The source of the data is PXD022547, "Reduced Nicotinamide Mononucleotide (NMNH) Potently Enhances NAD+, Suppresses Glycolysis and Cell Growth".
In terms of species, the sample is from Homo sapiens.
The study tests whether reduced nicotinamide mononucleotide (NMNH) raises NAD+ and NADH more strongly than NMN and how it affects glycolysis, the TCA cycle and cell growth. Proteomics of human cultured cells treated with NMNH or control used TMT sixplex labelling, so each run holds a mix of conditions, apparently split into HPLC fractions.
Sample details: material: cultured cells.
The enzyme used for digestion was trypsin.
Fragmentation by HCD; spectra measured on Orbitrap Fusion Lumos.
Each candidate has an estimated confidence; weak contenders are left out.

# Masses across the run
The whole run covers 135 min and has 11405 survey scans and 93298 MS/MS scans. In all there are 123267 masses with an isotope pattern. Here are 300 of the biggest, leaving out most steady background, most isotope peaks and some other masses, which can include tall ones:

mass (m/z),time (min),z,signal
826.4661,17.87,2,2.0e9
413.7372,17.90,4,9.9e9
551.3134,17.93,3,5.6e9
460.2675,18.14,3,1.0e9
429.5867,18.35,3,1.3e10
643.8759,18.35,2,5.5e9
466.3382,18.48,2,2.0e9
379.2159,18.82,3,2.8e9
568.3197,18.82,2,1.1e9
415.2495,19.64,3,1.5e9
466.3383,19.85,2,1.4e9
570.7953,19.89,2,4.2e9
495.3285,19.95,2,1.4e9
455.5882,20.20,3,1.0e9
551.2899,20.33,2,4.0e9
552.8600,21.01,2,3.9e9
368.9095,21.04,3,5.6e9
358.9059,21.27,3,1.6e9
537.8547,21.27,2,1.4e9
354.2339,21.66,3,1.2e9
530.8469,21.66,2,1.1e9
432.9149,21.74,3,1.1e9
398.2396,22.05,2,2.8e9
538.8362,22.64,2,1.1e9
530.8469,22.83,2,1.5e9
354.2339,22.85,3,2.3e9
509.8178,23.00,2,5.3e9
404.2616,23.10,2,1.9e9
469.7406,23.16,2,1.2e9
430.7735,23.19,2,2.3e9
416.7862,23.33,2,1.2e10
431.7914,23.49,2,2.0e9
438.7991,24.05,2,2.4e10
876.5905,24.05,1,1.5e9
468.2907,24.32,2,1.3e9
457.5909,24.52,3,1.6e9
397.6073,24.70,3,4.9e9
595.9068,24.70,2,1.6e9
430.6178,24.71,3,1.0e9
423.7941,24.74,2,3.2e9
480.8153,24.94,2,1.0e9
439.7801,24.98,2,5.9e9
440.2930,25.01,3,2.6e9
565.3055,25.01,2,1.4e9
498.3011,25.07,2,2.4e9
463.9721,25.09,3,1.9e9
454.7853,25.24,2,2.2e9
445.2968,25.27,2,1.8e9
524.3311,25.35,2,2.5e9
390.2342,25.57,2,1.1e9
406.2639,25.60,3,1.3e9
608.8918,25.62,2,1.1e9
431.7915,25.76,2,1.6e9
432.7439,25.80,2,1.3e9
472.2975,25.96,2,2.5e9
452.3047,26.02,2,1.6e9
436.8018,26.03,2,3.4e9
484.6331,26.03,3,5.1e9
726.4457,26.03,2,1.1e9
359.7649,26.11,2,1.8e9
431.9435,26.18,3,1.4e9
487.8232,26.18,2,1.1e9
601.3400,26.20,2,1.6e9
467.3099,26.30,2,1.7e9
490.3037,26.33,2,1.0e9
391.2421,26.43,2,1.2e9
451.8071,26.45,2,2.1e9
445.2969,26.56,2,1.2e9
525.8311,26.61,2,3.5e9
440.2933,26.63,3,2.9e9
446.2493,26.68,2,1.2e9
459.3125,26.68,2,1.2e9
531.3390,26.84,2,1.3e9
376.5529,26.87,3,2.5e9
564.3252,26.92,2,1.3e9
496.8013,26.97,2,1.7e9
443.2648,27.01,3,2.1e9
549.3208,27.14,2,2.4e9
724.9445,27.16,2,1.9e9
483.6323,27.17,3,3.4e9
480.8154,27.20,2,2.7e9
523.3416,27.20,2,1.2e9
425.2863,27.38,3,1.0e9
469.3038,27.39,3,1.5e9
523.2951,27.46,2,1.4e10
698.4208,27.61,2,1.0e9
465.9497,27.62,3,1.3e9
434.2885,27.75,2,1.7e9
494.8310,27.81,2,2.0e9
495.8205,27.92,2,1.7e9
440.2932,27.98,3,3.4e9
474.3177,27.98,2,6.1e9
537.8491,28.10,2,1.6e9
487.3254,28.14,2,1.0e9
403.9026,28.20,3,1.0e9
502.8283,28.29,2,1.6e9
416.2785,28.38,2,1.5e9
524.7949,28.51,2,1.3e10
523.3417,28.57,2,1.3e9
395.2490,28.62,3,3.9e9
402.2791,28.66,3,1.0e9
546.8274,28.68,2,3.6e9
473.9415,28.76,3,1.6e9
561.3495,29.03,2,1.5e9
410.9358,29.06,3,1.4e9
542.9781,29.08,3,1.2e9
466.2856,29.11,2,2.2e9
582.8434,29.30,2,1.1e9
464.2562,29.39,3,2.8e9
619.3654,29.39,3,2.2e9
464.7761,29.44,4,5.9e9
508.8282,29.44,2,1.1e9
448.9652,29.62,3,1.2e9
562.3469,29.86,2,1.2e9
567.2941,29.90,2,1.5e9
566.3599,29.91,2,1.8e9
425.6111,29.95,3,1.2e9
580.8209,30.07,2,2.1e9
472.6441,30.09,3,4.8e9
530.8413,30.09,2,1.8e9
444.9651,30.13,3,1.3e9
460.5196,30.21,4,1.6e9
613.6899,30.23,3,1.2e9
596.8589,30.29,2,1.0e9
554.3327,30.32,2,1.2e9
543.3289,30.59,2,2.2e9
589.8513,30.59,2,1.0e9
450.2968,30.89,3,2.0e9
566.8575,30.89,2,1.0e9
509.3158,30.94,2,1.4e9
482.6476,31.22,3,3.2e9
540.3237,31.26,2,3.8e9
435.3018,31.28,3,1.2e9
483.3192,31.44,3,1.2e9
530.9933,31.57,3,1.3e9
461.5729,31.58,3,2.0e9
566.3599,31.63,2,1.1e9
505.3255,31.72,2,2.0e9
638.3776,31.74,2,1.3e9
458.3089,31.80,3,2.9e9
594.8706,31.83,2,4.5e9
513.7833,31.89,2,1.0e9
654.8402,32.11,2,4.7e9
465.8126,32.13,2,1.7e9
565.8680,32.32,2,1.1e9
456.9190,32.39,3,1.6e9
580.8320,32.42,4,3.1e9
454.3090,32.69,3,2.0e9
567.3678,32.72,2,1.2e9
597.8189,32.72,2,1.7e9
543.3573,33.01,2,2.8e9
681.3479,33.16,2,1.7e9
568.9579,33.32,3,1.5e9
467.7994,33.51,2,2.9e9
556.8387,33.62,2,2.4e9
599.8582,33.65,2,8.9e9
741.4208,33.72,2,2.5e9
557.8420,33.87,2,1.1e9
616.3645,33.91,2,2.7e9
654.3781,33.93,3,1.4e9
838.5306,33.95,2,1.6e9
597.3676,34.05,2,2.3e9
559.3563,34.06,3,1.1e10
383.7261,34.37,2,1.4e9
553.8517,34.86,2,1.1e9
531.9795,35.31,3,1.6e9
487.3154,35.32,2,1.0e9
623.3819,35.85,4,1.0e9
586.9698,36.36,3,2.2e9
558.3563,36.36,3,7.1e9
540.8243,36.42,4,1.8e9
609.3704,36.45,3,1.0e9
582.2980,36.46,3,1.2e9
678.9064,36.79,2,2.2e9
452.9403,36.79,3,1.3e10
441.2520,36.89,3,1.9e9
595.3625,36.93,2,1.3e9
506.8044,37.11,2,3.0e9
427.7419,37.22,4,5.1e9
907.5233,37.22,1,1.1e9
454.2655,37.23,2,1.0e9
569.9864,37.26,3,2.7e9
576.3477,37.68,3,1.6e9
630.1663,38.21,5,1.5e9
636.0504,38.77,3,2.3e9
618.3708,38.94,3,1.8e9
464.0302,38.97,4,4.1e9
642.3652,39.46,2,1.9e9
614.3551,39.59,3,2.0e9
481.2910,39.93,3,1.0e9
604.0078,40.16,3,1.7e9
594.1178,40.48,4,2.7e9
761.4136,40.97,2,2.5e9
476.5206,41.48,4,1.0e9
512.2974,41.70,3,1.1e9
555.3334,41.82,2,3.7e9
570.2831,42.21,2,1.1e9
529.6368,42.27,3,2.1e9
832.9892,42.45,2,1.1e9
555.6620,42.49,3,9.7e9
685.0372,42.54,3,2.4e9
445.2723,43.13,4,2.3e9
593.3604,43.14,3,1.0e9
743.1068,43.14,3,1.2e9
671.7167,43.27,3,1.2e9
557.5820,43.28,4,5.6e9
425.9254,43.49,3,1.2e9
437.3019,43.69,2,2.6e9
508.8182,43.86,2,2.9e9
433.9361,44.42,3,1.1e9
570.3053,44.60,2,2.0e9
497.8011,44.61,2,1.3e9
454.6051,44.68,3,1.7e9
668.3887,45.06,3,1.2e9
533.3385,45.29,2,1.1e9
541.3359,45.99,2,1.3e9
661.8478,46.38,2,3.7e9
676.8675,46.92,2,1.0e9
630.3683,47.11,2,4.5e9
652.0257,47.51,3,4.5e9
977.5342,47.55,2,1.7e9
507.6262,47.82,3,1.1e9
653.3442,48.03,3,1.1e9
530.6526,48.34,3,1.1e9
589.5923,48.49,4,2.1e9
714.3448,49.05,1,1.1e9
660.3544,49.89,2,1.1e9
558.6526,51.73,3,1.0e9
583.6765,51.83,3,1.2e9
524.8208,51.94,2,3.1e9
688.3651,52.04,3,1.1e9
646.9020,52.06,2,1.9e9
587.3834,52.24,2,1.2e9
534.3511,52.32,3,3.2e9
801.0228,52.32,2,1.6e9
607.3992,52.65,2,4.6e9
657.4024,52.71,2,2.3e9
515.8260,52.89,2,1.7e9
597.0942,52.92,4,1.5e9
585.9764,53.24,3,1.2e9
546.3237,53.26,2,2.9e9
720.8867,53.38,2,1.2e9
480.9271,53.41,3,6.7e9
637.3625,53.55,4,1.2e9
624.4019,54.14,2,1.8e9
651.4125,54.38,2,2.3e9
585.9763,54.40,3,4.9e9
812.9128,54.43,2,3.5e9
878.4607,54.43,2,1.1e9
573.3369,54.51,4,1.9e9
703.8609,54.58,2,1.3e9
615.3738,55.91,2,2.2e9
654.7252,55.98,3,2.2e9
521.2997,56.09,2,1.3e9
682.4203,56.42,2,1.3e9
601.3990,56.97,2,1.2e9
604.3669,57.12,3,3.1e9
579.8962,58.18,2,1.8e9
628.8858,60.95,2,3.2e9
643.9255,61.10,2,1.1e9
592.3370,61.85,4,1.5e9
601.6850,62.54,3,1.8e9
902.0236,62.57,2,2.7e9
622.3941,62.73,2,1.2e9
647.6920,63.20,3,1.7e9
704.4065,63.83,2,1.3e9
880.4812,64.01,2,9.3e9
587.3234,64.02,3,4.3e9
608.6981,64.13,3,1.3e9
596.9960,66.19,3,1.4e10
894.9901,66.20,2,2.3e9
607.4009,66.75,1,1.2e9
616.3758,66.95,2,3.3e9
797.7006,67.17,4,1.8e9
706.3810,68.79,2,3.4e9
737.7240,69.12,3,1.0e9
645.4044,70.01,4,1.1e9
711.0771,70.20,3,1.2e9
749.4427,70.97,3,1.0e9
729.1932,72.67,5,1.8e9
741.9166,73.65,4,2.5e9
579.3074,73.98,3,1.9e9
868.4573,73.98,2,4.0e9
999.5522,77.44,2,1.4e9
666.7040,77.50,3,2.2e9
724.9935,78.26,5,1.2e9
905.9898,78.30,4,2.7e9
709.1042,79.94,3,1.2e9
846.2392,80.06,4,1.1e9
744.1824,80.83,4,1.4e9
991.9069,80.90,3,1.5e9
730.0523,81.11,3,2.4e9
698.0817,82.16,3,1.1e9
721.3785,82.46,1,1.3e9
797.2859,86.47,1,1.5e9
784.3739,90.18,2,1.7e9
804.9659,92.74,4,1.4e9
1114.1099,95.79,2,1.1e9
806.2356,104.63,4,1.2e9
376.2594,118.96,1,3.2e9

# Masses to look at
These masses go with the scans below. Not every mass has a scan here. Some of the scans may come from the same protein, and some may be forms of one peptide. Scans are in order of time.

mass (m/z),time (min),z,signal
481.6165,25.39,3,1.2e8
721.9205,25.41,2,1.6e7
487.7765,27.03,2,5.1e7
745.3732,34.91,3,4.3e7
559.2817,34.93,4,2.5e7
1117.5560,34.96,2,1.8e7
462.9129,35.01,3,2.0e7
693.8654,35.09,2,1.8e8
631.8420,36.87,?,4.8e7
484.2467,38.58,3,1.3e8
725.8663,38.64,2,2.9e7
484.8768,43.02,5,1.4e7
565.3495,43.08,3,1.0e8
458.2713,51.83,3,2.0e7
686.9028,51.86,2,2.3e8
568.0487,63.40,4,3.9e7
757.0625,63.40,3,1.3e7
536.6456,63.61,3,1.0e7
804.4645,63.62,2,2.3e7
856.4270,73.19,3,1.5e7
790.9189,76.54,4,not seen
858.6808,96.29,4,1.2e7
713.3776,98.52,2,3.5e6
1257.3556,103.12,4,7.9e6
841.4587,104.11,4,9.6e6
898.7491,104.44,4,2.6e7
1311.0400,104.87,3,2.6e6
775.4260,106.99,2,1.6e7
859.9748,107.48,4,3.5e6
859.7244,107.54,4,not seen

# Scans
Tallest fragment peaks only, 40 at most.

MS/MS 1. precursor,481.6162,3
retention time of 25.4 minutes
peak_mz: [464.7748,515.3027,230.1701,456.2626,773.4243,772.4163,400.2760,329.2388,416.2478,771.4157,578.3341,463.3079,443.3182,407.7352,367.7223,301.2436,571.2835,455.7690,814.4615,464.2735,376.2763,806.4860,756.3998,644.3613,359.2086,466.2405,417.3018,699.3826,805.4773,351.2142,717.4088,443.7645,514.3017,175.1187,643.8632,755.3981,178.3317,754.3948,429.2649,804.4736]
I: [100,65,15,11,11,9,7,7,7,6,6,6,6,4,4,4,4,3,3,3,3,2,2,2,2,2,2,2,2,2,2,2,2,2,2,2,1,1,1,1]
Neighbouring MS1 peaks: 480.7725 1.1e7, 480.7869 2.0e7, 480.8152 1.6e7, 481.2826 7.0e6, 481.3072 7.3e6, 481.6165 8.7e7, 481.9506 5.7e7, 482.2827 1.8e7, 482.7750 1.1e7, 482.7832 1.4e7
Annotated peaks: 230.1701: intact tag, 301.2436: a1, 329.2388: b1, 351.2142: int. PPR, 359.2086: y4-NH3++, 367.7223: y4++, 376.2763: y1, 400.2760: b2, 407.7352: y5-NH3++, 416.2478: y5++, 455.7690: y6-H2O++, 456.2626: y6-NH3++, 463.3079: y2, 464.7748: y6++, 466.2405: int. DPPR, 515.3027: b3, 578.3341: y3, 717.4088: y4-NH3, 814.4615: y5-NH3
Top candidate: [TMT6plex]-VADPPRDSK[TMT6plex] (confidence 99%)
From: Neutral amino acid transporter B(0) (SLC1A5, Q15758)

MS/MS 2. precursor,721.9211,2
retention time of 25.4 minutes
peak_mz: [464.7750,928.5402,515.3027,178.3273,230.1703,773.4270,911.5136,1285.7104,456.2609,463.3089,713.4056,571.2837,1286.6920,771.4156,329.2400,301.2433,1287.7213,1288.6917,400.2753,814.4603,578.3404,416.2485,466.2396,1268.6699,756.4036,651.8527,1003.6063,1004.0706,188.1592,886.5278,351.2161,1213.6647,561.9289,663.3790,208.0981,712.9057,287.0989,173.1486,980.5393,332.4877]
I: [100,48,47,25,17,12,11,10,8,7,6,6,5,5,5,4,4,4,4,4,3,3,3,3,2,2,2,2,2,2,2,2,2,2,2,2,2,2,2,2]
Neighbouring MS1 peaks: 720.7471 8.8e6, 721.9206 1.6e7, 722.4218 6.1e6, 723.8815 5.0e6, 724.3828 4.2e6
Same neutral mass as scan 1, at another charge and at about the same time. Shared peaks include scan 1's b1, b2, b3, y2, y3, y5++ and y6++.
Annotated peaks: 230.1703: intact tag, 301.2433: a1, 329.2400: b1, 351.2161: int. PPR, 400.2753: b2, 416.2485: y5++, 456.2609: y6-NH3++, 463.3089: y2, 464.7750: y6++, 466.2396: int. DPPR, 515.3027: b3, 578.3404: y3, 713.4056: precursor-NH3++, 814.4603: y5-NH3, 911.5136: y6-NH3, 928.5402: y6, 980.5393: b7
Top candidate: [TMT6plex]-VADPPRDSK[TMT6plex] (confidence 99%)
From: Neutral amino acid transporter B(0) (SLC1A5, Q15758)

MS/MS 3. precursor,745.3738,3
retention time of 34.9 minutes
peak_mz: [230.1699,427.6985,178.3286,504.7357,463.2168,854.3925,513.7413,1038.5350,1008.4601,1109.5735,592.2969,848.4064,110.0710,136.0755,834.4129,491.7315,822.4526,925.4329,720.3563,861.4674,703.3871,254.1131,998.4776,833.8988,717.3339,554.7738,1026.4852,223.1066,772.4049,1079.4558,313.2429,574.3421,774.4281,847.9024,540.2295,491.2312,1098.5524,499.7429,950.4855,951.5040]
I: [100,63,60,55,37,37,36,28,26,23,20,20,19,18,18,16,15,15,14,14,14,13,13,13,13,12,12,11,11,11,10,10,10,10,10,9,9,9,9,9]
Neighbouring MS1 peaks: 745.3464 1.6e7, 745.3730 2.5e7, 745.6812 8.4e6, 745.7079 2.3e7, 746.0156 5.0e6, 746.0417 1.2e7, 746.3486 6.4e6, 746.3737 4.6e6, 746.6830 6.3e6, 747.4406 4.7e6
Annotated peaks: 110.0710: imm. H, 136.0755: imm. Y, 230.1699: intact tag, 427.6985: b8++, 463.2168: b9++, 504.7357: b10-H2O++, 513.7413: b10++, 574.3421: int. SEK[TMT6plex], 703.3871: int. SEK[TMT6plex]E, 822.4526: y5, 854.3925: b8, 925.4329: b9, 951.5040: y6, 998.4776: a10, 1008.4601: b10-H2O, 1026.4852: b10, 1038.5350: y7, 1109.5735: y8
Top candidate: HYRGPAGDATVASEK[TMT6plex]ESVM (confidence 90%)
From: Neutral amino acid transporter B(0) (SLC1A5, Q15758)

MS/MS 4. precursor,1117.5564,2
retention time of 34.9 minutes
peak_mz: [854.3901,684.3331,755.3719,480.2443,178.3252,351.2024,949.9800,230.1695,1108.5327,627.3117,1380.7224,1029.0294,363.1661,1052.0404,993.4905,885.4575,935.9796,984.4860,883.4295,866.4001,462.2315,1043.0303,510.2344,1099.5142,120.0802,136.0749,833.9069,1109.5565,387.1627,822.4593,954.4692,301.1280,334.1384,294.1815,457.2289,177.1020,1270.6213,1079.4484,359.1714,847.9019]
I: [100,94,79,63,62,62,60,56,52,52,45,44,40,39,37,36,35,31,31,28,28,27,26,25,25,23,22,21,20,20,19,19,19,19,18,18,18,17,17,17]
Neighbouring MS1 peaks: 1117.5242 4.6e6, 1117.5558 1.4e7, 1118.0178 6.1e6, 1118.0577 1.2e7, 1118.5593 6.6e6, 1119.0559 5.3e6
The same neutral mass as scan 3, in a different charge state and at about the same time. Recurring here: that scan's b8, y5 and y8.
Annotated peaks: 136.0749: imm. Y, 230.1695: intact tag, 301.1280: b2, 457.2289: b3, 822.4593: y5, 854.3901: b8, 885.4575: b15++, 949.9800: b16++, 984.4860: b17-H2O++, 993.4905: b17++, 1043.0303: b18++, 1109.5565: y8, 1380.7224: y11
Top candidate: HYRGPAGDATVASEK[TMT6plex]ESVM (confidence 99%)
From: Neutral amino acid transporter B(0) (SLC1A5, Q15758)

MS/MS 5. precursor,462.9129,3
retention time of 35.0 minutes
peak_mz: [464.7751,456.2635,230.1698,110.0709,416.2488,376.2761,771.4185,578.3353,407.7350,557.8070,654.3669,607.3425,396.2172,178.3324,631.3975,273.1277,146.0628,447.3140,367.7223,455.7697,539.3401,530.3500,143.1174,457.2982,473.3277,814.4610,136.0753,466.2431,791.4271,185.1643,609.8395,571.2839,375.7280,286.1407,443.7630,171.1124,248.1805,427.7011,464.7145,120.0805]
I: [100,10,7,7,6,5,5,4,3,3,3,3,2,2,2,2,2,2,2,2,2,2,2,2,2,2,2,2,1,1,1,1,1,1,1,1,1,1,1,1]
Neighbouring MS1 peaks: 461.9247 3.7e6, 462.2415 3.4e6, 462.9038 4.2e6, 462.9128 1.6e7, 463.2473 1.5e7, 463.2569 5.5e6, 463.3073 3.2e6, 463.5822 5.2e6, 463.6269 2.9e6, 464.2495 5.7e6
Against scan 1, this peptide measures about 56.11 Da lighter. Recurring here: that scan's y1, y3, y4++, y5++ and y6++. Shifted by that mass: scan 1's b1 to 273.1277 (b2 here).
Annotated peaks: 143.1174: int. VA-CO, 146.0628: a1, 171.1124: int. VA, 230.1698: intact tag, 273.1277: b2, 286.1407: int. VAD, 367.7223: y4++, 376.2761: y1, 407.7350: y5-NH3++, 416.2488: y5++, 455.7697: y6-H2O++, 456.2635: y6-NH3++, 464.7751: y6++, 466.2431: int. DPPR, 557.8070: y8++, 578.3353: y3, 607.3425: y9++, 814.4610: y5-NH3
Top candidate: [Acetyl]-MVADPPRDSK[TMT6plex] (confidence 99%)
From: Neutral amino acid transporter B(0) (SLC1A5, Q15758)

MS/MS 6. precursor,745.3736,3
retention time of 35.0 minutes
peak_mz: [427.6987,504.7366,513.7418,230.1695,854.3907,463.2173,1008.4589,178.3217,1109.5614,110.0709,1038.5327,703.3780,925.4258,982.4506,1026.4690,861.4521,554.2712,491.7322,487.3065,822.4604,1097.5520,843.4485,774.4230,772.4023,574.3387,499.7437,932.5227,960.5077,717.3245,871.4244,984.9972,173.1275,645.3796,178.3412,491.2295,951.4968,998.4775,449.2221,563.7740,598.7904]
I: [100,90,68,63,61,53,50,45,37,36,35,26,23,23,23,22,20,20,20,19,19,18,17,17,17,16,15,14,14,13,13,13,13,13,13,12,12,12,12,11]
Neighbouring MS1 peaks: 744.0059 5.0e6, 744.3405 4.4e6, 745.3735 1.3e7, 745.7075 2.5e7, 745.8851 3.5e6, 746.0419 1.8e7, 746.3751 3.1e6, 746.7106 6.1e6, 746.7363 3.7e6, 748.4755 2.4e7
Same precursor as scan 3 and at about the same time. Recurring here: that scan's b9, b9++, b10, b10++, y5, y6, y7 and y8.
Annotated peaks: 110.0709: imm. H, 230.1695: intact tag, 427.6987: b8++, 463.2173: b9++, 487.3065: int. EK[TMT6plex], 504.7366: b10-H2O++, 513.7418: b10++, 554.2712: b11-H2O++, 574.3387: int. SEK[TMT6plex], 598.7904: b12++, 645.3796: int. ASEK[TMT6plex], 703.3780: int. SEK[TMT6plex]E, 822.4604: y5, 854.3907: b8, 925.4258: b9, 951.4968: y6, 984.9972: b17-NH3++, 998.4775: a10, 1008.4589: b10-H2O, 1026.4690: b10, 1038.5327: y7, 1109.5614: y8
Top candidate: HYRGPAGDATVASEK[TMT6plex]ESVM (confidence 90%)
From: Neutral amino acid transporter B(0) (SLC1A5, Q15758)

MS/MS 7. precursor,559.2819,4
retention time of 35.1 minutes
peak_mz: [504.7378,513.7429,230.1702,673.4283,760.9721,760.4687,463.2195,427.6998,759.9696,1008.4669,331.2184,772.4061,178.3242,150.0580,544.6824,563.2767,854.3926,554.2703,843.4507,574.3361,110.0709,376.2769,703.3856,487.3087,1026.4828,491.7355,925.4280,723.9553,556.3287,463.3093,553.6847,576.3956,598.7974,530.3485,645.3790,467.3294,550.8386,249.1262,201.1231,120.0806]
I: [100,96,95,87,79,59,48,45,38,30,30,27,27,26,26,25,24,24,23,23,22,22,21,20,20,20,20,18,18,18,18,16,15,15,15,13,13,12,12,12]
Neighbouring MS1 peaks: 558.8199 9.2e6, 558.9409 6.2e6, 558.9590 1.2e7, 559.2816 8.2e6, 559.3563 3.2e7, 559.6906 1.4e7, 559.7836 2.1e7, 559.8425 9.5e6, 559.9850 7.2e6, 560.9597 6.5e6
Same neutral mass as scan 6, at another charge and at about the same time. Recurring here: scan 6's b8, b8++, b9, b9++, b10, b10++ and b12++.
Annotated peaks: 110.0709: imm. H, 150.0580: y1, 230.1702: intact tag, 249.1262: y2, 427.6998: b8++, 463.2195: b9++, 504.7378: b10-H2O++, 513.7429: b10++, 554.2703: b11-H2O++, 563.2767: b11++, 598.7974: b12++, 645.3790: int. ASEK[TMT6plex], 703.3856: int. SEK[TMT6plex]E, 854.3926: b8, 925.4280: b9, 1008.4669: b10-H2O, 1026.4828: b10
Top candidate: HYRGPAGDATVASEK[TMT6plex]ESVM (confidence 90%)
From: Neutral amino acid transporter B(0) (SLC1A5, Q15758)

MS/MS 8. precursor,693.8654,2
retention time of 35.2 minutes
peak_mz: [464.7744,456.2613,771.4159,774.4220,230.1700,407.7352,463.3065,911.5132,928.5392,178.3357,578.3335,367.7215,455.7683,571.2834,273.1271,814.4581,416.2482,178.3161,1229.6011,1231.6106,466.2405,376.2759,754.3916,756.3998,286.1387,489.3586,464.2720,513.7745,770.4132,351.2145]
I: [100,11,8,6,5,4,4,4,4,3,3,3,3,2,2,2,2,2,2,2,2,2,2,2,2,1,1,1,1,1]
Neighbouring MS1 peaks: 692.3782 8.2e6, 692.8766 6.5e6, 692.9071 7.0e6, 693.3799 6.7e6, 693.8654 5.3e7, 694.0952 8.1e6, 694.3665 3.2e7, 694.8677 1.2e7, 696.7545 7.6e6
Same neutral mass as scan 5, at another charge and at about the same time. The peaks in common include scan 5's b2, y1, y3, y5++ and y6++.
Annotated peaks: 230.1700: intact tag, 273.1271: b2, 286.1387: int. VAD, 351.2145: int. PPR, 376.2759: y1, 407.7352: y5-NH3++, 416.2482: y5++, 455.7683: y6-H2O++, 456.2613: y6-NH3++, 463.3065: y2, 464.7744: y6++, 466.2405: int. DPPR, 513.7745: y7-NH3++, 578.3335: y3, 814.4581: y5-NH3, 911.5132: y6-NH3, 928.5392: y6
Top candidate: [Acetyl]-MVADPPRDSK[TMT6plex] (confidence 99%)
From: Neutral amino acid transporter B(0) (SLC1A5, Q15758)

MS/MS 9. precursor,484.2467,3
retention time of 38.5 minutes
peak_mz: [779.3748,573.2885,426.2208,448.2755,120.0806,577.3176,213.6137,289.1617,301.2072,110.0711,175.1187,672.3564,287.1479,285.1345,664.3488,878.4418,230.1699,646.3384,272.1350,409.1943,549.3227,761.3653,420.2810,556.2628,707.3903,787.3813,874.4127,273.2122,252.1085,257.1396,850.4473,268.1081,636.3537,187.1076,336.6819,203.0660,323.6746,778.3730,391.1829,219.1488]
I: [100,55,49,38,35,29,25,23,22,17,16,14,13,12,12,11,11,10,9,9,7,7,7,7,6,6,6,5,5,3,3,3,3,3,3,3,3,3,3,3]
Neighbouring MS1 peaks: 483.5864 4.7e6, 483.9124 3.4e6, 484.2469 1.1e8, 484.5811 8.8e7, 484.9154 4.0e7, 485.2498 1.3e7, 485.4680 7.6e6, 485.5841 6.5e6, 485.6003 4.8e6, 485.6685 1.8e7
Annotated peaks: 110.0711: imm. H, 120.0806: imm. F, 175.1187: y1, 203.0660: int. SD, 213.6137: y3++, 230.1699: intact tag, 252.1085: int. HN, 257.1396: int. FH-CO, 272.1350: y2-NH3, 273.2122: a1, 285.1345: int. FH, 287.1479: y4++, 289.1617: y2, 301.2072: b1, 336.6819: y5++, 409.1943: y3-NH3, 420.2810: a2, 426.2208: y3, 448.2755: b2, 549.3227: a3, 556.2628: y4-NH3, 573.2885: y4, 577.3176: b3, 636.3537: a4, 646.3384: b4-H2O, 664.3488: b4, 672.3564: y5, 761.3653: b5-H2O, 779.3748: b5, 787.3813: y6, 850.4473: a6, 874.4127: y7, 878.4418: b6
Top candidate: [TMT6plex]-AFESDVFHNR (confidence 99%)
From: TRAF-type zinc finger domain-containing protein 1 (TRAFD1, O14545)

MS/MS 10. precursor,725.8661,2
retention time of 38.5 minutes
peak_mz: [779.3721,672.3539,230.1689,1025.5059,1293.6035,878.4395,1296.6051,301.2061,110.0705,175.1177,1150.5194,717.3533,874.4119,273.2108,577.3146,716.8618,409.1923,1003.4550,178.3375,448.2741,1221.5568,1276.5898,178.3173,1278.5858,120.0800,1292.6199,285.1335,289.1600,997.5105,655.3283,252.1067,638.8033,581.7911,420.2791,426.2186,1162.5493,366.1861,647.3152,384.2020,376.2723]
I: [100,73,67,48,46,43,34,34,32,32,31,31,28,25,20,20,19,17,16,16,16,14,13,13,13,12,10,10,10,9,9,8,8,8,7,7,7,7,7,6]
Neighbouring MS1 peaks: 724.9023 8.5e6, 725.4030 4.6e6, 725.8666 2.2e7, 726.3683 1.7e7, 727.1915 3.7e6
The same neutral mass as scan 9, in a different charge state and at about the same time. Shared peaks include that scan's b3, b5, b6, y1, y2, y3, y5 and y7.
Annotated peaks: 110.0705: imm. H, 120.0800: imm. F, 175.1177: y1, 230.1689: intact tag, 252.1067: int. HN, 273.2108: a1, 285.1335: int. FH, 289.1600: y2, 301.2061: b1, 384.2020: int. VFH, 409.1923: y3-NH3, 420.2791: a2, 426.2186: y3, 448.2741: b2, 577.3146: b3, 581.7911: b8++, 638.8033: b9++, 655.3283: y5-NH3, 672.3539: y5, 716.8618: precursor-H2O++, 717.3533: precursor-NH3++, 779.3721: b5, 874.4119: y7, 878.4395: b6, 997.5105: a7, 1003.4550: y8, 1025.5059: b7, 1150.5194: y9
Top candidate: [TMT6plex]-AFESDVFHNR (confidence 99%)
From: TRAF-type zinc finger domain-containing protein 1 (TRAFD1, O14545)

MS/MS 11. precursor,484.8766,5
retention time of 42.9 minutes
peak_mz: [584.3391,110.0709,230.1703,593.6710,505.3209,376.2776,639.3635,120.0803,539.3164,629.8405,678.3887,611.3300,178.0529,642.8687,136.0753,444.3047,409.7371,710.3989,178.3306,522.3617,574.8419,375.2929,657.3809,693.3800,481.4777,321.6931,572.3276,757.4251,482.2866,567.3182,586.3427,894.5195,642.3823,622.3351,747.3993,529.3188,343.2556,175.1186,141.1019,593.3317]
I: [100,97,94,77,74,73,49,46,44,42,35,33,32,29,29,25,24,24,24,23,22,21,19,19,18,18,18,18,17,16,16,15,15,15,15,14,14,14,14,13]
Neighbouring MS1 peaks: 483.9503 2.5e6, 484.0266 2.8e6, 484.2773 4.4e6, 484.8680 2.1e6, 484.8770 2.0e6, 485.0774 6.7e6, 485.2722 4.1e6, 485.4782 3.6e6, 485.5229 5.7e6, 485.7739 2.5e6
Annotated peaks: 110.0709: imm. H, 136.0753: imm. Y, 230.1703: intact tag, 321.6931: y3++, 343.2556: b1, 376.2776: y1, 444.3047: b2, 481.4777: precursor-NH3^5, 505.3209: y2, 539.3164: b10+++, 572.3276: b8++, 593.6710: b11+++, 629.8405: b9++, 642.3823: y3, 693.3800: y13+++
Top candidate: [TMT6plex]-LTLSMRPDDK[TMT6plex]YHEK[TMT6plex] (confidence 99%)
From: Presequence protease, mitochondrial (PITRM1, Q5JRX3)

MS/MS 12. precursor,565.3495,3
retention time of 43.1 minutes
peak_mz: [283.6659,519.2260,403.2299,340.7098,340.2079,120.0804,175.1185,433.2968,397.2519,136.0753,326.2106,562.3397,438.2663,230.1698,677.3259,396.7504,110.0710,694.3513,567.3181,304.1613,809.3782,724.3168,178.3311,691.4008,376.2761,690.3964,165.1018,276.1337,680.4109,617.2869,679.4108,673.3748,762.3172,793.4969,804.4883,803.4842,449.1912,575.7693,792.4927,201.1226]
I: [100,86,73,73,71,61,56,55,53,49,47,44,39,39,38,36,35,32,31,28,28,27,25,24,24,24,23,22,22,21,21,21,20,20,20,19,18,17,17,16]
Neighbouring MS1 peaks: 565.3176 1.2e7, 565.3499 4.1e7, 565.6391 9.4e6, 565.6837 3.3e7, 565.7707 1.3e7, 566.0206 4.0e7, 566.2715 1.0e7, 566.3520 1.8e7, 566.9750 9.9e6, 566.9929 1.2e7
Annotated peaks: 110.0710: imm. H, 230.1698: intact tag, 283.6659: b3++, 340.2079: b4++, 376.2761: y1, 396.7504: b5++, 433.2968: y2, 438.2663: b2, 562.3397: y3, 673.3748: y4-NH3, 679.4108: b4, 690.3964: y4, 792.4927: b5, 803.4842: y5, 804.4883: y5 13C
Top candidate: [TMT6plex]-AHQILVLQEGK[TMT6plex] (confidence 99%)
From: Antigen peptide transporter 2 (TAP2, Q03519)

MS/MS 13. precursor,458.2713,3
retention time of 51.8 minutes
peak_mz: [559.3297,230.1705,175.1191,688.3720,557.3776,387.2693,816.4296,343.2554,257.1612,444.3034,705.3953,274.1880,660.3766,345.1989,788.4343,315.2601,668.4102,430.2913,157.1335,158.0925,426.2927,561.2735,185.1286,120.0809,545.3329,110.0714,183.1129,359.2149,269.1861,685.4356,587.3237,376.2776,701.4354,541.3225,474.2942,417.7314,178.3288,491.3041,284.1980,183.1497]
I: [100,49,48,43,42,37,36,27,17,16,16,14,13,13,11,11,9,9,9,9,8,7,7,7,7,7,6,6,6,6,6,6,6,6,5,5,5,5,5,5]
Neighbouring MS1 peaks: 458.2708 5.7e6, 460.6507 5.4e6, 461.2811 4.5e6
Annotated peaks: 157.1335: int. AL-CO, 158.0925: y1-NH3, 175.1191: y1, 185.1286: int. AL, 230.1705: intact tag, 257.1612: y2-NH3, 274.1880: y2, 284.1980: int. VAL, 315.2601: a1, 343.2554: b1, 387.2693: y3, 426.2927: b2-H2O, 444.3034: b2, 541.3225: b3-H2O, 557.3776: y5, 559.3297: b3, 660.3766: a4, 668.4102: y6-NH3, 685.4356: y6, 688.3720: b4, 788.4343: a5, 816.4296: b5
Top candidate: [TMT6plex]-LTDEQVALVR (confidence 99%)
From: Ribosome biogenesis protein BOP1 (BOP1, Q14137)

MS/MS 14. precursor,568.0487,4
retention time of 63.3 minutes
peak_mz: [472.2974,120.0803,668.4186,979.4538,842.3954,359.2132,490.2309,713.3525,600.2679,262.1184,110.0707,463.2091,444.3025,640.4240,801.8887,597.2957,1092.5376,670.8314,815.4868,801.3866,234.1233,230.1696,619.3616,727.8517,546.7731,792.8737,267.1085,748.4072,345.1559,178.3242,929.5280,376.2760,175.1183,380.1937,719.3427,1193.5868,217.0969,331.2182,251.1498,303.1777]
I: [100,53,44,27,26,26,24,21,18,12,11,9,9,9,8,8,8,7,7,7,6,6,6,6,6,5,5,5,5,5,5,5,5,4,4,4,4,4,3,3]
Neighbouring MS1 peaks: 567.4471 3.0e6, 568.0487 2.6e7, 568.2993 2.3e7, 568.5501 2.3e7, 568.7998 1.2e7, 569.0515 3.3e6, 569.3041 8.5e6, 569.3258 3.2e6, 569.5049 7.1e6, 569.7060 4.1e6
Annotated peaks: 110.0707: imm. H, 120.0803: imm. F, 175.1183: y1, 230.1696: intact tag, 234.1233: int. FN-CO, 251.1498: int. IH, 262.1184: int. FN, 267.1085: int. HE, 303.1777: y2, 331.2182: a1, 359.2132: b1, 380.1937: int. IHE, 444.3025: a2, 463.2091: y3, 472.2974: b2, 490.2309: y7++, 546.7731: y8++, 597.2957: y9++, 600.2679: y4, 640.4240: a4, 668.4186: b4, 670.8314: y10++, 713.3525: y5, 719.3427: y11-NH3++, 727.8517: y11++, 792.8737: y12-NH3++, 801.3866: y12++, 801.8887: y12++ 13C, 815.4868: b5, 842.3954: y6, 929.5280: b6, 979.4538: y7, 1092.5376: y8, 1193.5868: y9
Top candidate: [TMT6plex]-EIPVFNFTIHEIHC[Carbamidomethyl]QR (confidence 99%)
From: TRAF-type zinc finger domain-containing protein 1 (TRAFD1, O14545)

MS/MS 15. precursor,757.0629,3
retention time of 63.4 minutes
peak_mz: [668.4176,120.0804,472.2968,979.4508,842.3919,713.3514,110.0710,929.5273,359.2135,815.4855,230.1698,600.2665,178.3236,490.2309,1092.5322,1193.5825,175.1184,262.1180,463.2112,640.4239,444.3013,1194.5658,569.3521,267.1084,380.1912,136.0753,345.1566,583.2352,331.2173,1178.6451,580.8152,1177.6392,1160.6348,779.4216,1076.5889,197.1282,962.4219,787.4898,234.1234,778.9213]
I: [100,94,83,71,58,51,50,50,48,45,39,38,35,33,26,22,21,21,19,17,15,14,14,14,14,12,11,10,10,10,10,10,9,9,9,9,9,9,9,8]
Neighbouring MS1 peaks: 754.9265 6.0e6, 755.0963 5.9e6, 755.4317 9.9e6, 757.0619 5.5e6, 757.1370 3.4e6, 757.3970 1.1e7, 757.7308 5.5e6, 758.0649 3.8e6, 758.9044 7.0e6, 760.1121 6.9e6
The same neutral mass as scan 14, at another charge and at about the same time. The peaks in common include that scan's y3, y4, y5, y6, y7, y7++, y8 and y9.
Annotated peaks: 110.0710: imm. H, 120.0804: imm. F, 175.1184: y1, 197.1282: int. PV, 230.1698: intact tag, 234.1234: int. FN-CO, 262.1180: int. FN, 267.1084: int. HE, 331.2173: a1, 359.2135: b1, 380.1912: int. IHE, 444.3013: a2, 463.2112: y3, 472.2968: b2, 490.2309: y7++, 569.3521: b3, 583.2352: y4-NH3, 600.2665: y4, 640.4239: a4, 668.4176: b4, 713.3514: y5, 778.9213: b11++, 779.4216: b11++ 13C, 787.4898: a5, 815.4855: b5, 842.3919: y6, 929.5273: b6, 962.4219: y7-NH3, 979.4508: y7, 1076.5889: b7, 1092.5322: y8, 1177.6392: b8, 1178.6451: b8 13C, 1193.5825: y9
Top candidate: [TMT6plex]-EIPVFNFTIHEIHC[Carbamidomethyl]QR (confidence 99%)
From: TRAF-type zinc finger domain-containing protein 1 (TRAFD1, O14545)

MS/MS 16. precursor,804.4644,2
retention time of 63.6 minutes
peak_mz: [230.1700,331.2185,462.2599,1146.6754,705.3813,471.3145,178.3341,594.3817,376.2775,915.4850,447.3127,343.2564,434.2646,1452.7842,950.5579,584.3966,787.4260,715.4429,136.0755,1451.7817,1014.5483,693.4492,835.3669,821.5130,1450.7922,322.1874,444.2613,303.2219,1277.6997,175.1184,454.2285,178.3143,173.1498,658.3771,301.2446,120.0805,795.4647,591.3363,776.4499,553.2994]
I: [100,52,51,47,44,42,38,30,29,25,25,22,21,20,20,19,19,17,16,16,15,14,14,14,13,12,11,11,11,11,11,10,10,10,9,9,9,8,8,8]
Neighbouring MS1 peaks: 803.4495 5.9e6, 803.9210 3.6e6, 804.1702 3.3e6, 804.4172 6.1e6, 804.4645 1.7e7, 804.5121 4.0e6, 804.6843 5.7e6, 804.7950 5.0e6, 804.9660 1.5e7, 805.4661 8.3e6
Annotated peaks: 120.0805: imm. F, 230.1700: intact tag, 303.2219: a1, 331.2185: b1, 376.2775: y1, 434.2646: a2, 447.3127: y2, 454.2285: int. PVEQ, 462.2599: b2, 553.2994: int. PVEQV, 594.3817: y3, 658.3771: b4, 693.4492: y4, 787.4260: b5, 795.4647: precursor-H2O++, 821.5130: y5, 915.4850: b6, 950.5579: y6, 1014.5483: b7, 1146.6754: y8, 1277.6997: y9
Top candidate: [TMT6plex]-TMPVEQVFAK[TMT6plex] (confidence 99%)
From: Receptor-type tyrosine-protein phosphatase F (PTPRF, P10586)

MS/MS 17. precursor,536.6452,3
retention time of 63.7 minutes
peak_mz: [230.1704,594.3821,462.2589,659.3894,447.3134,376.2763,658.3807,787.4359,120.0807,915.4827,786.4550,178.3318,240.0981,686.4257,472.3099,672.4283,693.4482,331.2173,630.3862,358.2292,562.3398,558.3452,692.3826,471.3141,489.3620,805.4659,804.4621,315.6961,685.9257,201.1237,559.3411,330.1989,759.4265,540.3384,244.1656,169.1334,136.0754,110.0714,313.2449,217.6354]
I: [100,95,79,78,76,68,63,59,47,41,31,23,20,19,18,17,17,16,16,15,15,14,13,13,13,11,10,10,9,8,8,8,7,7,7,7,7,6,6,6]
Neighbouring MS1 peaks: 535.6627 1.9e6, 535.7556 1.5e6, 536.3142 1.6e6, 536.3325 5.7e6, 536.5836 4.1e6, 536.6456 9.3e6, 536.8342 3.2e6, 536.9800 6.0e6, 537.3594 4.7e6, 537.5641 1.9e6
Same neutral mass as scan 16, in a different charge state and at about the same time. The peaks in common include scan 16's b1, b2, b4, b6, y1, y2, y3 and y4.
Annotated peaks: 120.0807: imm. F, 230.1704: intact tag, 331.2173: b1, 376.2763: y1, 447.3134: y2, 462.2589: b2, 594.3821: y3, 630.3862: a4, 658.3807: b4, 693.4482: y4, 804.4621: precursor++, 915.4827: b6
Top candidate: [TMT6plex]-TMPVEQVFAK[TMT6plex] (confidence 99%)
From: Receptor-type tyrosine-protein phosphatase F (PTPRF, P10586)
Probably mixed in: [TMT6plex]-QLSLDINK[TMT6plex]LPGEK[TMT6plex] [z=4] - 471.3141: b2, 558.3452: b3, 562.3398: y3, 659.3894: y4, 786.4550: b5

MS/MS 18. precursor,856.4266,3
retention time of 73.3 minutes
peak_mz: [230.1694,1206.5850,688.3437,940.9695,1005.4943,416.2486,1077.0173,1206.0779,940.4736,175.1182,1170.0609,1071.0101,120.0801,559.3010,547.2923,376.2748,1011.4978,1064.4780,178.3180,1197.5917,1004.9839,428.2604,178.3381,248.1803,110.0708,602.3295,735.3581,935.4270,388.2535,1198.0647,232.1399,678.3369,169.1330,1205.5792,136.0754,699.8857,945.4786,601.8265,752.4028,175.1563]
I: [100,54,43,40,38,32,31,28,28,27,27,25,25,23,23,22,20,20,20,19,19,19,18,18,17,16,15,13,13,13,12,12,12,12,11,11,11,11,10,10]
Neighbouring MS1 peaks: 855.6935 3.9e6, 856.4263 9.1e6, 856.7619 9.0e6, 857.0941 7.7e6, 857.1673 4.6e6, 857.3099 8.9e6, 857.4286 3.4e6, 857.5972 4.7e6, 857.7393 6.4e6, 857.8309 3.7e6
Annotated peaks: 175.1182: y1, 230.1694: intact tag, 232.1399: y2, 388.2535: a1, 416.2486: b1, 428.2604: y4, 547.2923: b2, 559.3010: y5, 602.3295: int. K[TMT6plex]ED, 678.3369: b3, 688.3437: y6, 735.3581: b4, 752.4028: y11++, 935.4270: b6, 940.4736: b12++, 940.9695: b12++ 13C, 945.4786: y15++, 1004.9839: b13++, 1005.4943: b13++ 13C, 1064.4780: b7
Top candidate: [TMT6plex]-WMMGAEELTK[TMT6plex]EDEMPVGR (confidence 99%)
From: Receptor-type tyrosine-protein phosphatase F (PTPRF, P10586)

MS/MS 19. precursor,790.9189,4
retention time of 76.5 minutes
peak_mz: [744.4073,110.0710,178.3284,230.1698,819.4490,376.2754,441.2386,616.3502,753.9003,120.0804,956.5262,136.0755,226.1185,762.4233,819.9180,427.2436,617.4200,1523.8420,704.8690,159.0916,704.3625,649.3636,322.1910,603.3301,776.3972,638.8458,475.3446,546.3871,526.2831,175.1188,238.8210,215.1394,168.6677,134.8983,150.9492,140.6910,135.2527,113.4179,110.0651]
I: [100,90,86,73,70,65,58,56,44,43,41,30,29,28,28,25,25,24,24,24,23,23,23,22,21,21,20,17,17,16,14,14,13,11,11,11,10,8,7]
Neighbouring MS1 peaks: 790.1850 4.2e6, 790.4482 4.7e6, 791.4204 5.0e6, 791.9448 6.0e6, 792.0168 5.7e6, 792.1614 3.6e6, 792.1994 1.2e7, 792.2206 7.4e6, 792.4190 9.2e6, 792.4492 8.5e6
Annotated peaks: 110.0710: imm. H, 120.0804: imm. F, 175.1188: y1, 226.1185: y3++, 230.1698: intact tag, 322.1910: y2, 441.2386: b6++, 526.2831: b8++, 603.3301: b10++, 616.3502: b4, 638.8458: b11++, 649.3636: y5, 704.3625: b12++, 704.8690: b12++ 13C, 744.4073: b5, 753.9003: b13++, 762.4233: y14++, 956.5262: y8, 1523.8420: y14
Top candidate: [TMT6plex]-TAVDQHLGPGAMVMPQAASLHAVVVEFR (confidence 99%)
From: Protein arginine N-methyltransferase 7 (PRMT7, Q9NVM4)

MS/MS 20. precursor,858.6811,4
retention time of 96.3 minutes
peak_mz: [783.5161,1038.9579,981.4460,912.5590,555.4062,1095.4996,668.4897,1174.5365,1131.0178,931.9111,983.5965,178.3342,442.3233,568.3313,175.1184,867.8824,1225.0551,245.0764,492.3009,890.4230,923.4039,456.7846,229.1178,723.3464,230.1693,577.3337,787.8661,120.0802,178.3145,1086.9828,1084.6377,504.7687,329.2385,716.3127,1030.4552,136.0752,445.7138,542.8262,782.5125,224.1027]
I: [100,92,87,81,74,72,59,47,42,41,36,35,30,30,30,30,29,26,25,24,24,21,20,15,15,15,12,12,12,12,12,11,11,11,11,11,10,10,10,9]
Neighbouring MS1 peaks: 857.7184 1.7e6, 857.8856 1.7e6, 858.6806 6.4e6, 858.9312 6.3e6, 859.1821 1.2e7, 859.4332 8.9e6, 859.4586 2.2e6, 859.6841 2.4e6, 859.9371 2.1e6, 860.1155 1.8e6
Annotated peaks: 175.1184: y1, 229.1178: int. LD, 230.1693: intact tag, 245.0764: int. DE, 329.2385: b1, 442.3233: b2, 445.7138: y7++, 555.4062: b3, 668.4897: b4, 723.3464: y12++, 783.5161: b5, 787.8661: y13++, 867.8824: y14++, 890.4230: y7, 912.5590: b6, 923.4039: y15-NH3++, 931.9111: y15++, 981.4460: y16++, 983.5965: b7, 1030.4552: y17-NH3++, 1038.9579: y17++, 1084.6377: b8, 1086.9828: y18-NH3++, 1095.4996: y18++, 1131.0178: y19++, 1174.5365: y20++, 1225.0551: y21++
Top candidate: [TMT6plex]-VLILDEATSALDVQC[Carbamidomethyl]EQALQDWNSRGDR (confidence 99%)
From: Antigen peptide transporter 2 (TAP2, Q03519)

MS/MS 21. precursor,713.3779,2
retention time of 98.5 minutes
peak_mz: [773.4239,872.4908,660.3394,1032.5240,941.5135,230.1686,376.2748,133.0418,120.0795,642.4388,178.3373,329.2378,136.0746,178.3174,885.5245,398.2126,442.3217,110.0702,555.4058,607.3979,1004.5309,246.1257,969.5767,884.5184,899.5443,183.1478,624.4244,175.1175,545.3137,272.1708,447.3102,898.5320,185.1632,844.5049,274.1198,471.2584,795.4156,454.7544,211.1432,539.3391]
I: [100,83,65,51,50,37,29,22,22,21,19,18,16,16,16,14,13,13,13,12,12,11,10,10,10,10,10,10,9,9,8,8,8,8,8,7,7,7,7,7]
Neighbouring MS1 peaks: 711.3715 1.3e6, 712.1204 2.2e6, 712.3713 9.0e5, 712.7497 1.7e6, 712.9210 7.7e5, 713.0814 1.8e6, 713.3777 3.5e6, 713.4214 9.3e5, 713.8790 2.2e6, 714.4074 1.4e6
Annotated peaks: nothing assigned
Top candidate: not identified

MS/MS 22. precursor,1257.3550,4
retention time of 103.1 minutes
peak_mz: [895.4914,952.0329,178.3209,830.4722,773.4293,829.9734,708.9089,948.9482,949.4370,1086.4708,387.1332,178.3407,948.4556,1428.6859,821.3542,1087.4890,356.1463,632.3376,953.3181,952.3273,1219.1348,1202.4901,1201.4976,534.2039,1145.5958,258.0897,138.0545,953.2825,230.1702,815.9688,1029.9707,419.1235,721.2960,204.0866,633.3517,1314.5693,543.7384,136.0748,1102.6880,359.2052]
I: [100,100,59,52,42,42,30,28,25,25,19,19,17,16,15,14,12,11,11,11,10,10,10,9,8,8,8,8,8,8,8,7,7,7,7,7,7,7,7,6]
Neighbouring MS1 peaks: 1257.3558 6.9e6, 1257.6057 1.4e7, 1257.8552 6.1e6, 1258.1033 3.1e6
Annotated peaks: 136.0748: imm. Y, 230.1702: intact tag, 258.0897: int. PC[Carbamidomethyl], 356.1463: int. PEE, 359.2052: y3, 387.1332: int. PC[Carbamidomethyl]E, 419.1235: int. C[Carbamidomethyl]EE, 534.2039: int. PC[Carbamidomethyl]EF, 543.7384: y9++, 632.3376: b4, 708.9089: b10++, 773.4293: b11++, 821.3542: y7, 829.9734: b12++, 830.4722: b12++ 13C, 895.4914: b13++, 948.4556: y16++, 952.0329: b14++, 1029.9707: y17++, 1086.4708: y9, 1102.6880: b6, 1201.4976: y10, 1314.5693: y11
Top candidate: [TMT6plex]-SLSDIK[TMT6plex]GAADEIMLPC[Carbamidomethyl]EFC[Carbamidomethyl]EELYPEELLIDHQTSC[Carbamidomethyl]NPSR picked at isotope +1 (confidence 90%)
From: TRAF-type zinc finger domain-containing protein 1 (TRAFD1, O14545)

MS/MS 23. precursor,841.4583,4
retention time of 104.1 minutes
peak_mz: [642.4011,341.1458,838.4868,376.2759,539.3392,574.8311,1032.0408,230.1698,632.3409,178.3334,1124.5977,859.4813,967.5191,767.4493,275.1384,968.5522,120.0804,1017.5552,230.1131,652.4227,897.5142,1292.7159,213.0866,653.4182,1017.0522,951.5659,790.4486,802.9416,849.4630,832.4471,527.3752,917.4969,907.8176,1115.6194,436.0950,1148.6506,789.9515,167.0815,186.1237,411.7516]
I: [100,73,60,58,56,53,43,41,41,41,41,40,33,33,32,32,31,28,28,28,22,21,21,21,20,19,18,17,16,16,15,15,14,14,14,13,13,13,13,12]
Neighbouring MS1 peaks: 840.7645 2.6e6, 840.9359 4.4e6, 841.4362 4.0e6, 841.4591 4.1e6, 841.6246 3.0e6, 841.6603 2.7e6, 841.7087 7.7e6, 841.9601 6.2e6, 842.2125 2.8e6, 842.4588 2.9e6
Annotated peaks: 120.0804: imm. F, 230.1131: int. TGA, 230.1698: intact tag, 574.8311: y10++, 632.3409: y11++, 802.9416: y14++, 832.4471: y7-NH3, 849.4630: y7, 859.4813: y15++, 967.5191: y17++, 1032.0408: y18++, 1148.6506: y10
Top candidate: LLADPTGAFGK[TMT6plex]ETDLLLDDSLVSIFGNRR (confidence 90%)
From: Peroxiredoxin-5, mitochondrial (PRDX5, P30044)

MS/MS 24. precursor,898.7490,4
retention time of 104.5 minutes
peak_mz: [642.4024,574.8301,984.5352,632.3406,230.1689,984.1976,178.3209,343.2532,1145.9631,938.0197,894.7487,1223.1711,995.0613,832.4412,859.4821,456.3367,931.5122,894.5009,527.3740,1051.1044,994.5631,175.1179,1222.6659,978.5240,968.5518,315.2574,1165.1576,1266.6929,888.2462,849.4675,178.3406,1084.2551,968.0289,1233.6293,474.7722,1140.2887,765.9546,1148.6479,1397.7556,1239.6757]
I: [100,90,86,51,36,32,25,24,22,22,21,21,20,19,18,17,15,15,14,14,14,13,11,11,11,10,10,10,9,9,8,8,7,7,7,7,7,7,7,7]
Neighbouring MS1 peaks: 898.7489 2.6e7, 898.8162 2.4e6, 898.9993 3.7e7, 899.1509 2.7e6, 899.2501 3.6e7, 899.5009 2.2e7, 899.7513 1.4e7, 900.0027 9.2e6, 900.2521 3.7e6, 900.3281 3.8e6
Compared with scan 23, the neutral mass is about 229.16 Da heavier. Recurring here: that scan's y7, y10, y10++, y11++ and y15++.
Annotated peaks: 175.1179: y1, 230.1689: intact tag, 315.2574: a1, 343.2532: b1, 456.3367: b2, 474.7722: y8++, 527.3740: b3, 574.8301: y10++, 632.3406: y11++, 642.4024: b4, 832.4412: y7-NH3, 849.4675: y7, 859.4821: y15++, 894.5009: precursor-NH3++++, 894.7487: precursor-NH3++++ 13C, 931.5122: y8-NH3, 938.0197: b14++, 968.5518: b8, 984.1976: y25+++, 984.5352: y25+++ 13C, 994.5631: b15++, 995.0613: b15++ 13C, 1051.1044: b16++, 1148.6479: y10, 1165.1576: b18++, 1222.6659: b19++, 1223.1711: b19++ 13C
Top candidate: [TMT6plex]-LLADPTGAFGK[TMT6plex]ETDLLLDDSLVSIFGNRR (confidence 90%)
From: Peroxiredoxin-5, mitochondrial (PRDX5, P30044)

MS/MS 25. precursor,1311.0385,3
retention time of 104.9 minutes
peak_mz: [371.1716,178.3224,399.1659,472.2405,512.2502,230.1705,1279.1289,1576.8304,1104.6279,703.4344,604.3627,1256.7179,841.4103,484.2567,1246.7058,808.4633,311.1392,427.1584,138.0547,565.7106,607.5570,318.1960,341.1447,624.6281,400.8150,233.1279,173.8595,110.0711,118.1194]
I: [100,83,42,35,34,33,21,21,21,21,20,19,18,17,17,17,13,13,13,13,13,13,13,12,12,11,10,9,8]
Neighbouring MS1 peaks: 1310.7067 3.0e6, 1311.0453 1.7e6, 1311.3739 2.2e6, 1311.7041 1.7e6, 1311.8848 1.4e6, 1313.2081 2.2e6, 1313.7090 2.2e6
Annotated peaks: nothing assigned
Top candidate: unassigned

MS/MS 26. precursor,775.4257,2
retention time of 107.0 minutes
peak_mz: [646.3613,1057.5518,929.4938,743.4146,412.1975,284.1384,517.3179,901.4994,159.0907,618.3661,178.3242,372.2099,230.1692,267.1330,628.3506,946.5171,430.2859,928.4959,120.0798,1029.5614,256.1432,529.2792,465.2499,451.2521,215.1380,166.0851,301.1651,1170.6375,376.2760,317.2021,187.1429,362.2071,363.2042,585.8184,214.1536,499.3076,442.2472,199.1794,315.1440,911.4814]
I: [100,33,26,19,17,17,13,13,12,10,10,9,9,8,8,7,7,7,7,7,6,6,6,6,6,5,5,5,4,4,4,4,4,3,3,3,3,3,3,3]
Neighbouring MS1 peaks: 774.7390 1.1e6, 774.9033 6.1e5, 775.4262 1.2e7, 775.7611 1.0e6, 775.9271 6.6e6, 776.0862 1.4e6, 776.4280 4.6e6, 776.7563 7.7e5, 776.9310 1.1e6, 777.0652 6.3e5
Annotated peaks: 120.0798: imm. F, 159.0907: imm. W, 166.0851: y1, 187.1429: int. LT-CO, 215.1380: int. LT, 230.1692: intact tag, 256.1432: int. PW-CO, 267.1330: y2, 284.1384: int. PW, 315.1440: int. WQ, 317.2021: b1, 362.2071: y3-H2O, 412.1975: int. PWQ, 430.2859: b2, 499.3076: b3-H2O, 517.3179: b3, 618.3661: a4, 628.3506: b4-H2O, 646.3613: b4, 743.4146: b5, 901.4994: a6, 911.4814: b6-H2O, 929.4938: b6, 1029.5614: a7, 1057.5518: b7, 1170.6375: b8
Top candidate: [TMT6plex]-SLSEPWQILTF (confidence 99%)
From: Protein arginine N-methyltransferase 7 (PRMT7, Q9NVM4)

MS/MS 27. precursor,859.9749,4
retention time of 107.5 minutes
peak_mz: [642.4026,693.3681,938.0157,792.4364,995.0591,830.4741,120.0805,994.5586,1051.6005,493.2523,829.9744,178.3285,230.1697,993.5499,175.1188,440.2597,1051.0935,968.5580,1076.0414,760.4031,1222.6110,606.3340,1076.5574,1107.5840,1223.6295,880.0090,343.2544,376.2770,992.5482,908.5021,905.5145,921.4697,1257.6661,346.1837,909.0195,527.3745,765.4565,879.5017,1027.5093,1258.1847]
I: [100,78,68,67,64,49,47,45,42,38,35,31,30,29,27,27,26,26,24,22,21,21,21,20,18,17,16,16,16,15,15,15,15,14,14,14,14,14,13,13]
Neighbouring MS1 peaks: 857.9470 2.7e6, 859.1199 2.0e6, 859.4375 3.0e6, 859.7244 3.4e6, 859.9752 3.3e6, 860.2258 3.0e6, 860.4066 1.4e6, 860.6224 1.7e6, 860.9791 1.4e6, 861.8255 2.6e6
Annotated peaks: 120.0805: imm. F, 175.1188: y1, 230.1697: intact tag, 343.2544: b1, 346.1837: y3, 493.2523: y4, 527.3745: b3, 606.3340: y5, 642.4026: b4, 693.3681: y6, 765.4565: b11++, 792.4364: y7, 829.9744: b12++, 830.4741: b12++ 13C, 879.5017: b7-H2O, 905.5145: y8, 938.0157: b14++, 968.5580: b8, 992.5482: y9, 993.5499: y9 13C, 994.5586: b15++, 995.0591: b15++ 13C, 1051.0935: b16++, 1051.6005: b16++ 13C, 1107.5840: y10, 1222.6110: y11, 1257.6661: b20-NH3++
Top candidate: [TMT6plex]-LLADPTGAFGK[TMT6plex]ETDLLLDDSLVSIFGNR picked at isotope +1 (confidence 99%)
From: Peroxiredoxin-5, mitochondrial (PRDX5, P30044)

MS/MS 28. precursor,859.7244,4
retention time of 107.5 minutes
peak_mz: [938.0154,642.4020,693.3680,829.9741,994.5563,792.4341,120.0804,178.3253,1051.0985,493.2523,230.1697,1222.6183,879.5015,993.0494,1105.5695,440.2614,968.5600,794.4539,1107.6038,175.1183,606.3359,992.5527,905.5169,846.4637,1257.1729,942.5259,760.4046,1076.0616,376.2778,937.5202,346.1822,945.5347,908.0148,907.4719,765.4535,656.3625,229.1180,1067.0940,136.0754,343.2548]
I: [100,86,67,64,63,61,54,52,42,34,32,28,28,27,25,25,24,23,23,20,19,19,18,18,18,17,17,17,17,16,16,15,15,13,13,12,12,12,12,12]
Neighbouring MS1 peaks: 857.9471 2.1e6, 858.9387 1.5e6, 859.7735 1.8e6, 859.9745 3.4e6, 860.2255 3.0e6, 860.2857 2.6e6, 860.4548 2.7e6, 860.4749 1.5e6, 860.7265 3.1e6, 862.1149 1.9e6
Against scan 24, the neutral mass is about 156.10 Da lighter. Recurring here: that scan's b1, b4, b8, b14++, b15++, b16++ and y1. Moved by the same mass: scan 24's y7 to 693.3680 (y6 here), y10 to 992.5527 (y9 here).
Annotated peaks: 120.0804: imm. F, 175.1183: y1, 229.1180: int. DL, 230.1697: intact tag, 343.2548: b1, 346.1822: y3, 493.2523: y4, 606.3359: y5, 642.4020: b4, 693.3680: y6, 765.4535: b11++, 792.4341: y7, 829.9741: b12++, 879.5015: b7-H2O, 905.5169: y8, 938.0154: b14++, 968.5600: b8, 992.5527: y9, 994.5563: b15++, 1051.0985: b16++, 1222.6183: y11, 1257.1729: b20-H2O++
Top candidate: [TMT6plex]-LLADPTGAFGK[TMT6plex]ETDLLLDDSLVSIFGNR (confidence 99%)
From: Peroxiredoxin-5, mitochondrial (PRDX5, P30044)

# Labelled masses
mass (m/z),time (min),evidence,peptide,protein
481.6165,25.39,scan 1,[TMT6plex]-VADPPRDSK[TMT6plex],SLC1A5
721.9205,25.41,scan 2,[TMT6plex]-VADPPRDSK[TMT6plex],SLC1A5
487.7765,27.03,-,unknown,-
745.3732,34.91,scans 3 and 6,HYRGPAGDATVASEK[TMT6plex]ESVM,SLC1A5
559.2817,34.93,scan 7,HYRGPAGDATVASEK[TMT6plex]ESVM,SLC1A5
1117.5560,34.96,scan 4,HYRGPAGDATVASEK[TMT6plex]ESVM,SLC1A5
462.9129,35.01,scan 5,[Acetyl]-MVADPPRDSK[TMT6plex],SLC1A5
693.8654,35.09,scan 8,[Acetyl]-MVADPPRDSK[TMT6plex],SLC1A5
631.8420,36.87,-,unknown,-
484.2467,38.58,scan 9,[TMT6plex]-AFESDVFHNR,TRAFD1
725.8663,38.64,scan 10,[TMT6plex]-AFESDVFHNR,TRAFD1
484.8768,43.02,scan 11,[TMT6plex]-LTLSMRPDDK[TMT6plex]YHEK[TMT6plex],PITRM1
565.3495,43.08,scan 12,[TMT6plex]-AHQILVLQEGK[TMT6plex],TAP2
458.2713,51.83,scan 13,[TMT6plex]-LTDEQVALVR,BOP1
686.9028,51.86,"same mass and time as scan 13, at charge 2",[TMT6plex]-LTDEQVALVR,BOP1
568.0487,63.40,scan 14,[TMT6plex]-EIPVFNFTIHEIHC[Carbamidomethyl]QR,TRAFD1
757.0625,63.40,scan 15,[TMT6plex]-EIPVFNFTIHEIHC[Carbamidomethyl]QR,TRAFD1
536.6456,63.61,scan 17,[TMT6plex]-TMPVEQVFAK[TMT6plex],PTPRF
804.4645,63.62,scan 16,[TMT6plex]-TMPVEQVFAK[TMT6plex],PTPRF
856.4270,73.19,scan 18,[TMT6plex]-WMMGAEELTK[TMT6plex]EDEMPVGR,PTPRF
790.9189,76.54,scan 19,[TMT6plex]-TAVDQHLGPGAMVMPQAASLHAVVVEFR,PRMT7
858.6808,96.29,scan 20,[TMT6plex]-VLILDEATSALDVQC[Carbamidomethyl]EQALQDWNSRGDR,TAP2
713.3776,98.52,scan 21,unknown,-
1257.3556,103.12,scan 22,[TMT6plex]-SLSDIK[TMT6plex]GAADEIMLPC[Carbamidomethyl]EFC[Carbamidomethyl]EELYPEELLIDHQTSC[Carbamidomethyl]NPSR picked at isotope +1,TRAFD1
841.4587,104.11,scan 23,LLADPTGAFGK[TMT6plex]ETDLLLDDSLVSIFGNRR,PRDX5
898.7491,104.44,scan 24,[TMT6plex]-LLADPTGAFGK[TMT6plex]ETDLLLDDSLVSIFGNRR,PRDX5
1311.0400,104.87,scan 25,unknown,-
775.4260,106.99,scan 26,[TMT6plex]-SLSEPWQILTF,PRMT7
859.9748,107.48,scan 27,[TMT6plex]-LLADPTGAFGK[TMT6plex]ETDLLLDDSLVSIFGNR picked at isotope +1,PRDX5
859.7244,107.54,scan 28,[TMT6plex]-LLADPTGAFGK[TMT6plex]ETDLLLDDSLVSIFGNR,PRDX5

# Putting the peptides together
- Scans 1, 2, 3, 4, 5, 6, 7 and 8: 3 peptides of Neutral amino acid transporter B(0) (SLC1A5, Q15758). These scans cover residues 1-10 and 523-541 of its 541 residues.
- Scans 9, 10, 14, 15 and 22: 3 peptides of TRAF-type zinc finger domain-containing protein 1 (TRAFD1, O14545). These scans cover residues 19-34, 188-197 and 278-316 of its 582 residues.
- Scans 12 and 20: 2 peptides of Antigen peptide transporter 2 (TAP2, Q03519). These scans cover residues 627-654 and 669-679 of its 686 residues.
- Scans 16, 17 and 18: 2 peptides of Receptor-type tyrosine-protein phosphatase F (PTPRF, P10586). These scans cover residues 265-282 and 1007-1016 of its 1907 residues.
- Scans 19 and 26: 2 peptides of Protein arginine N-methyltransferase 7 (PRMT7, Q9NVM4). These scans cover residues 498-525 and 573-583 of its 692 residues.
- Scans 23, 24, 27 and 28: 2 peptides of Peroxiredoxin-5, mitochondrial (PRDX5, P30044). These scans cover residues 149-177 of its 214 residues.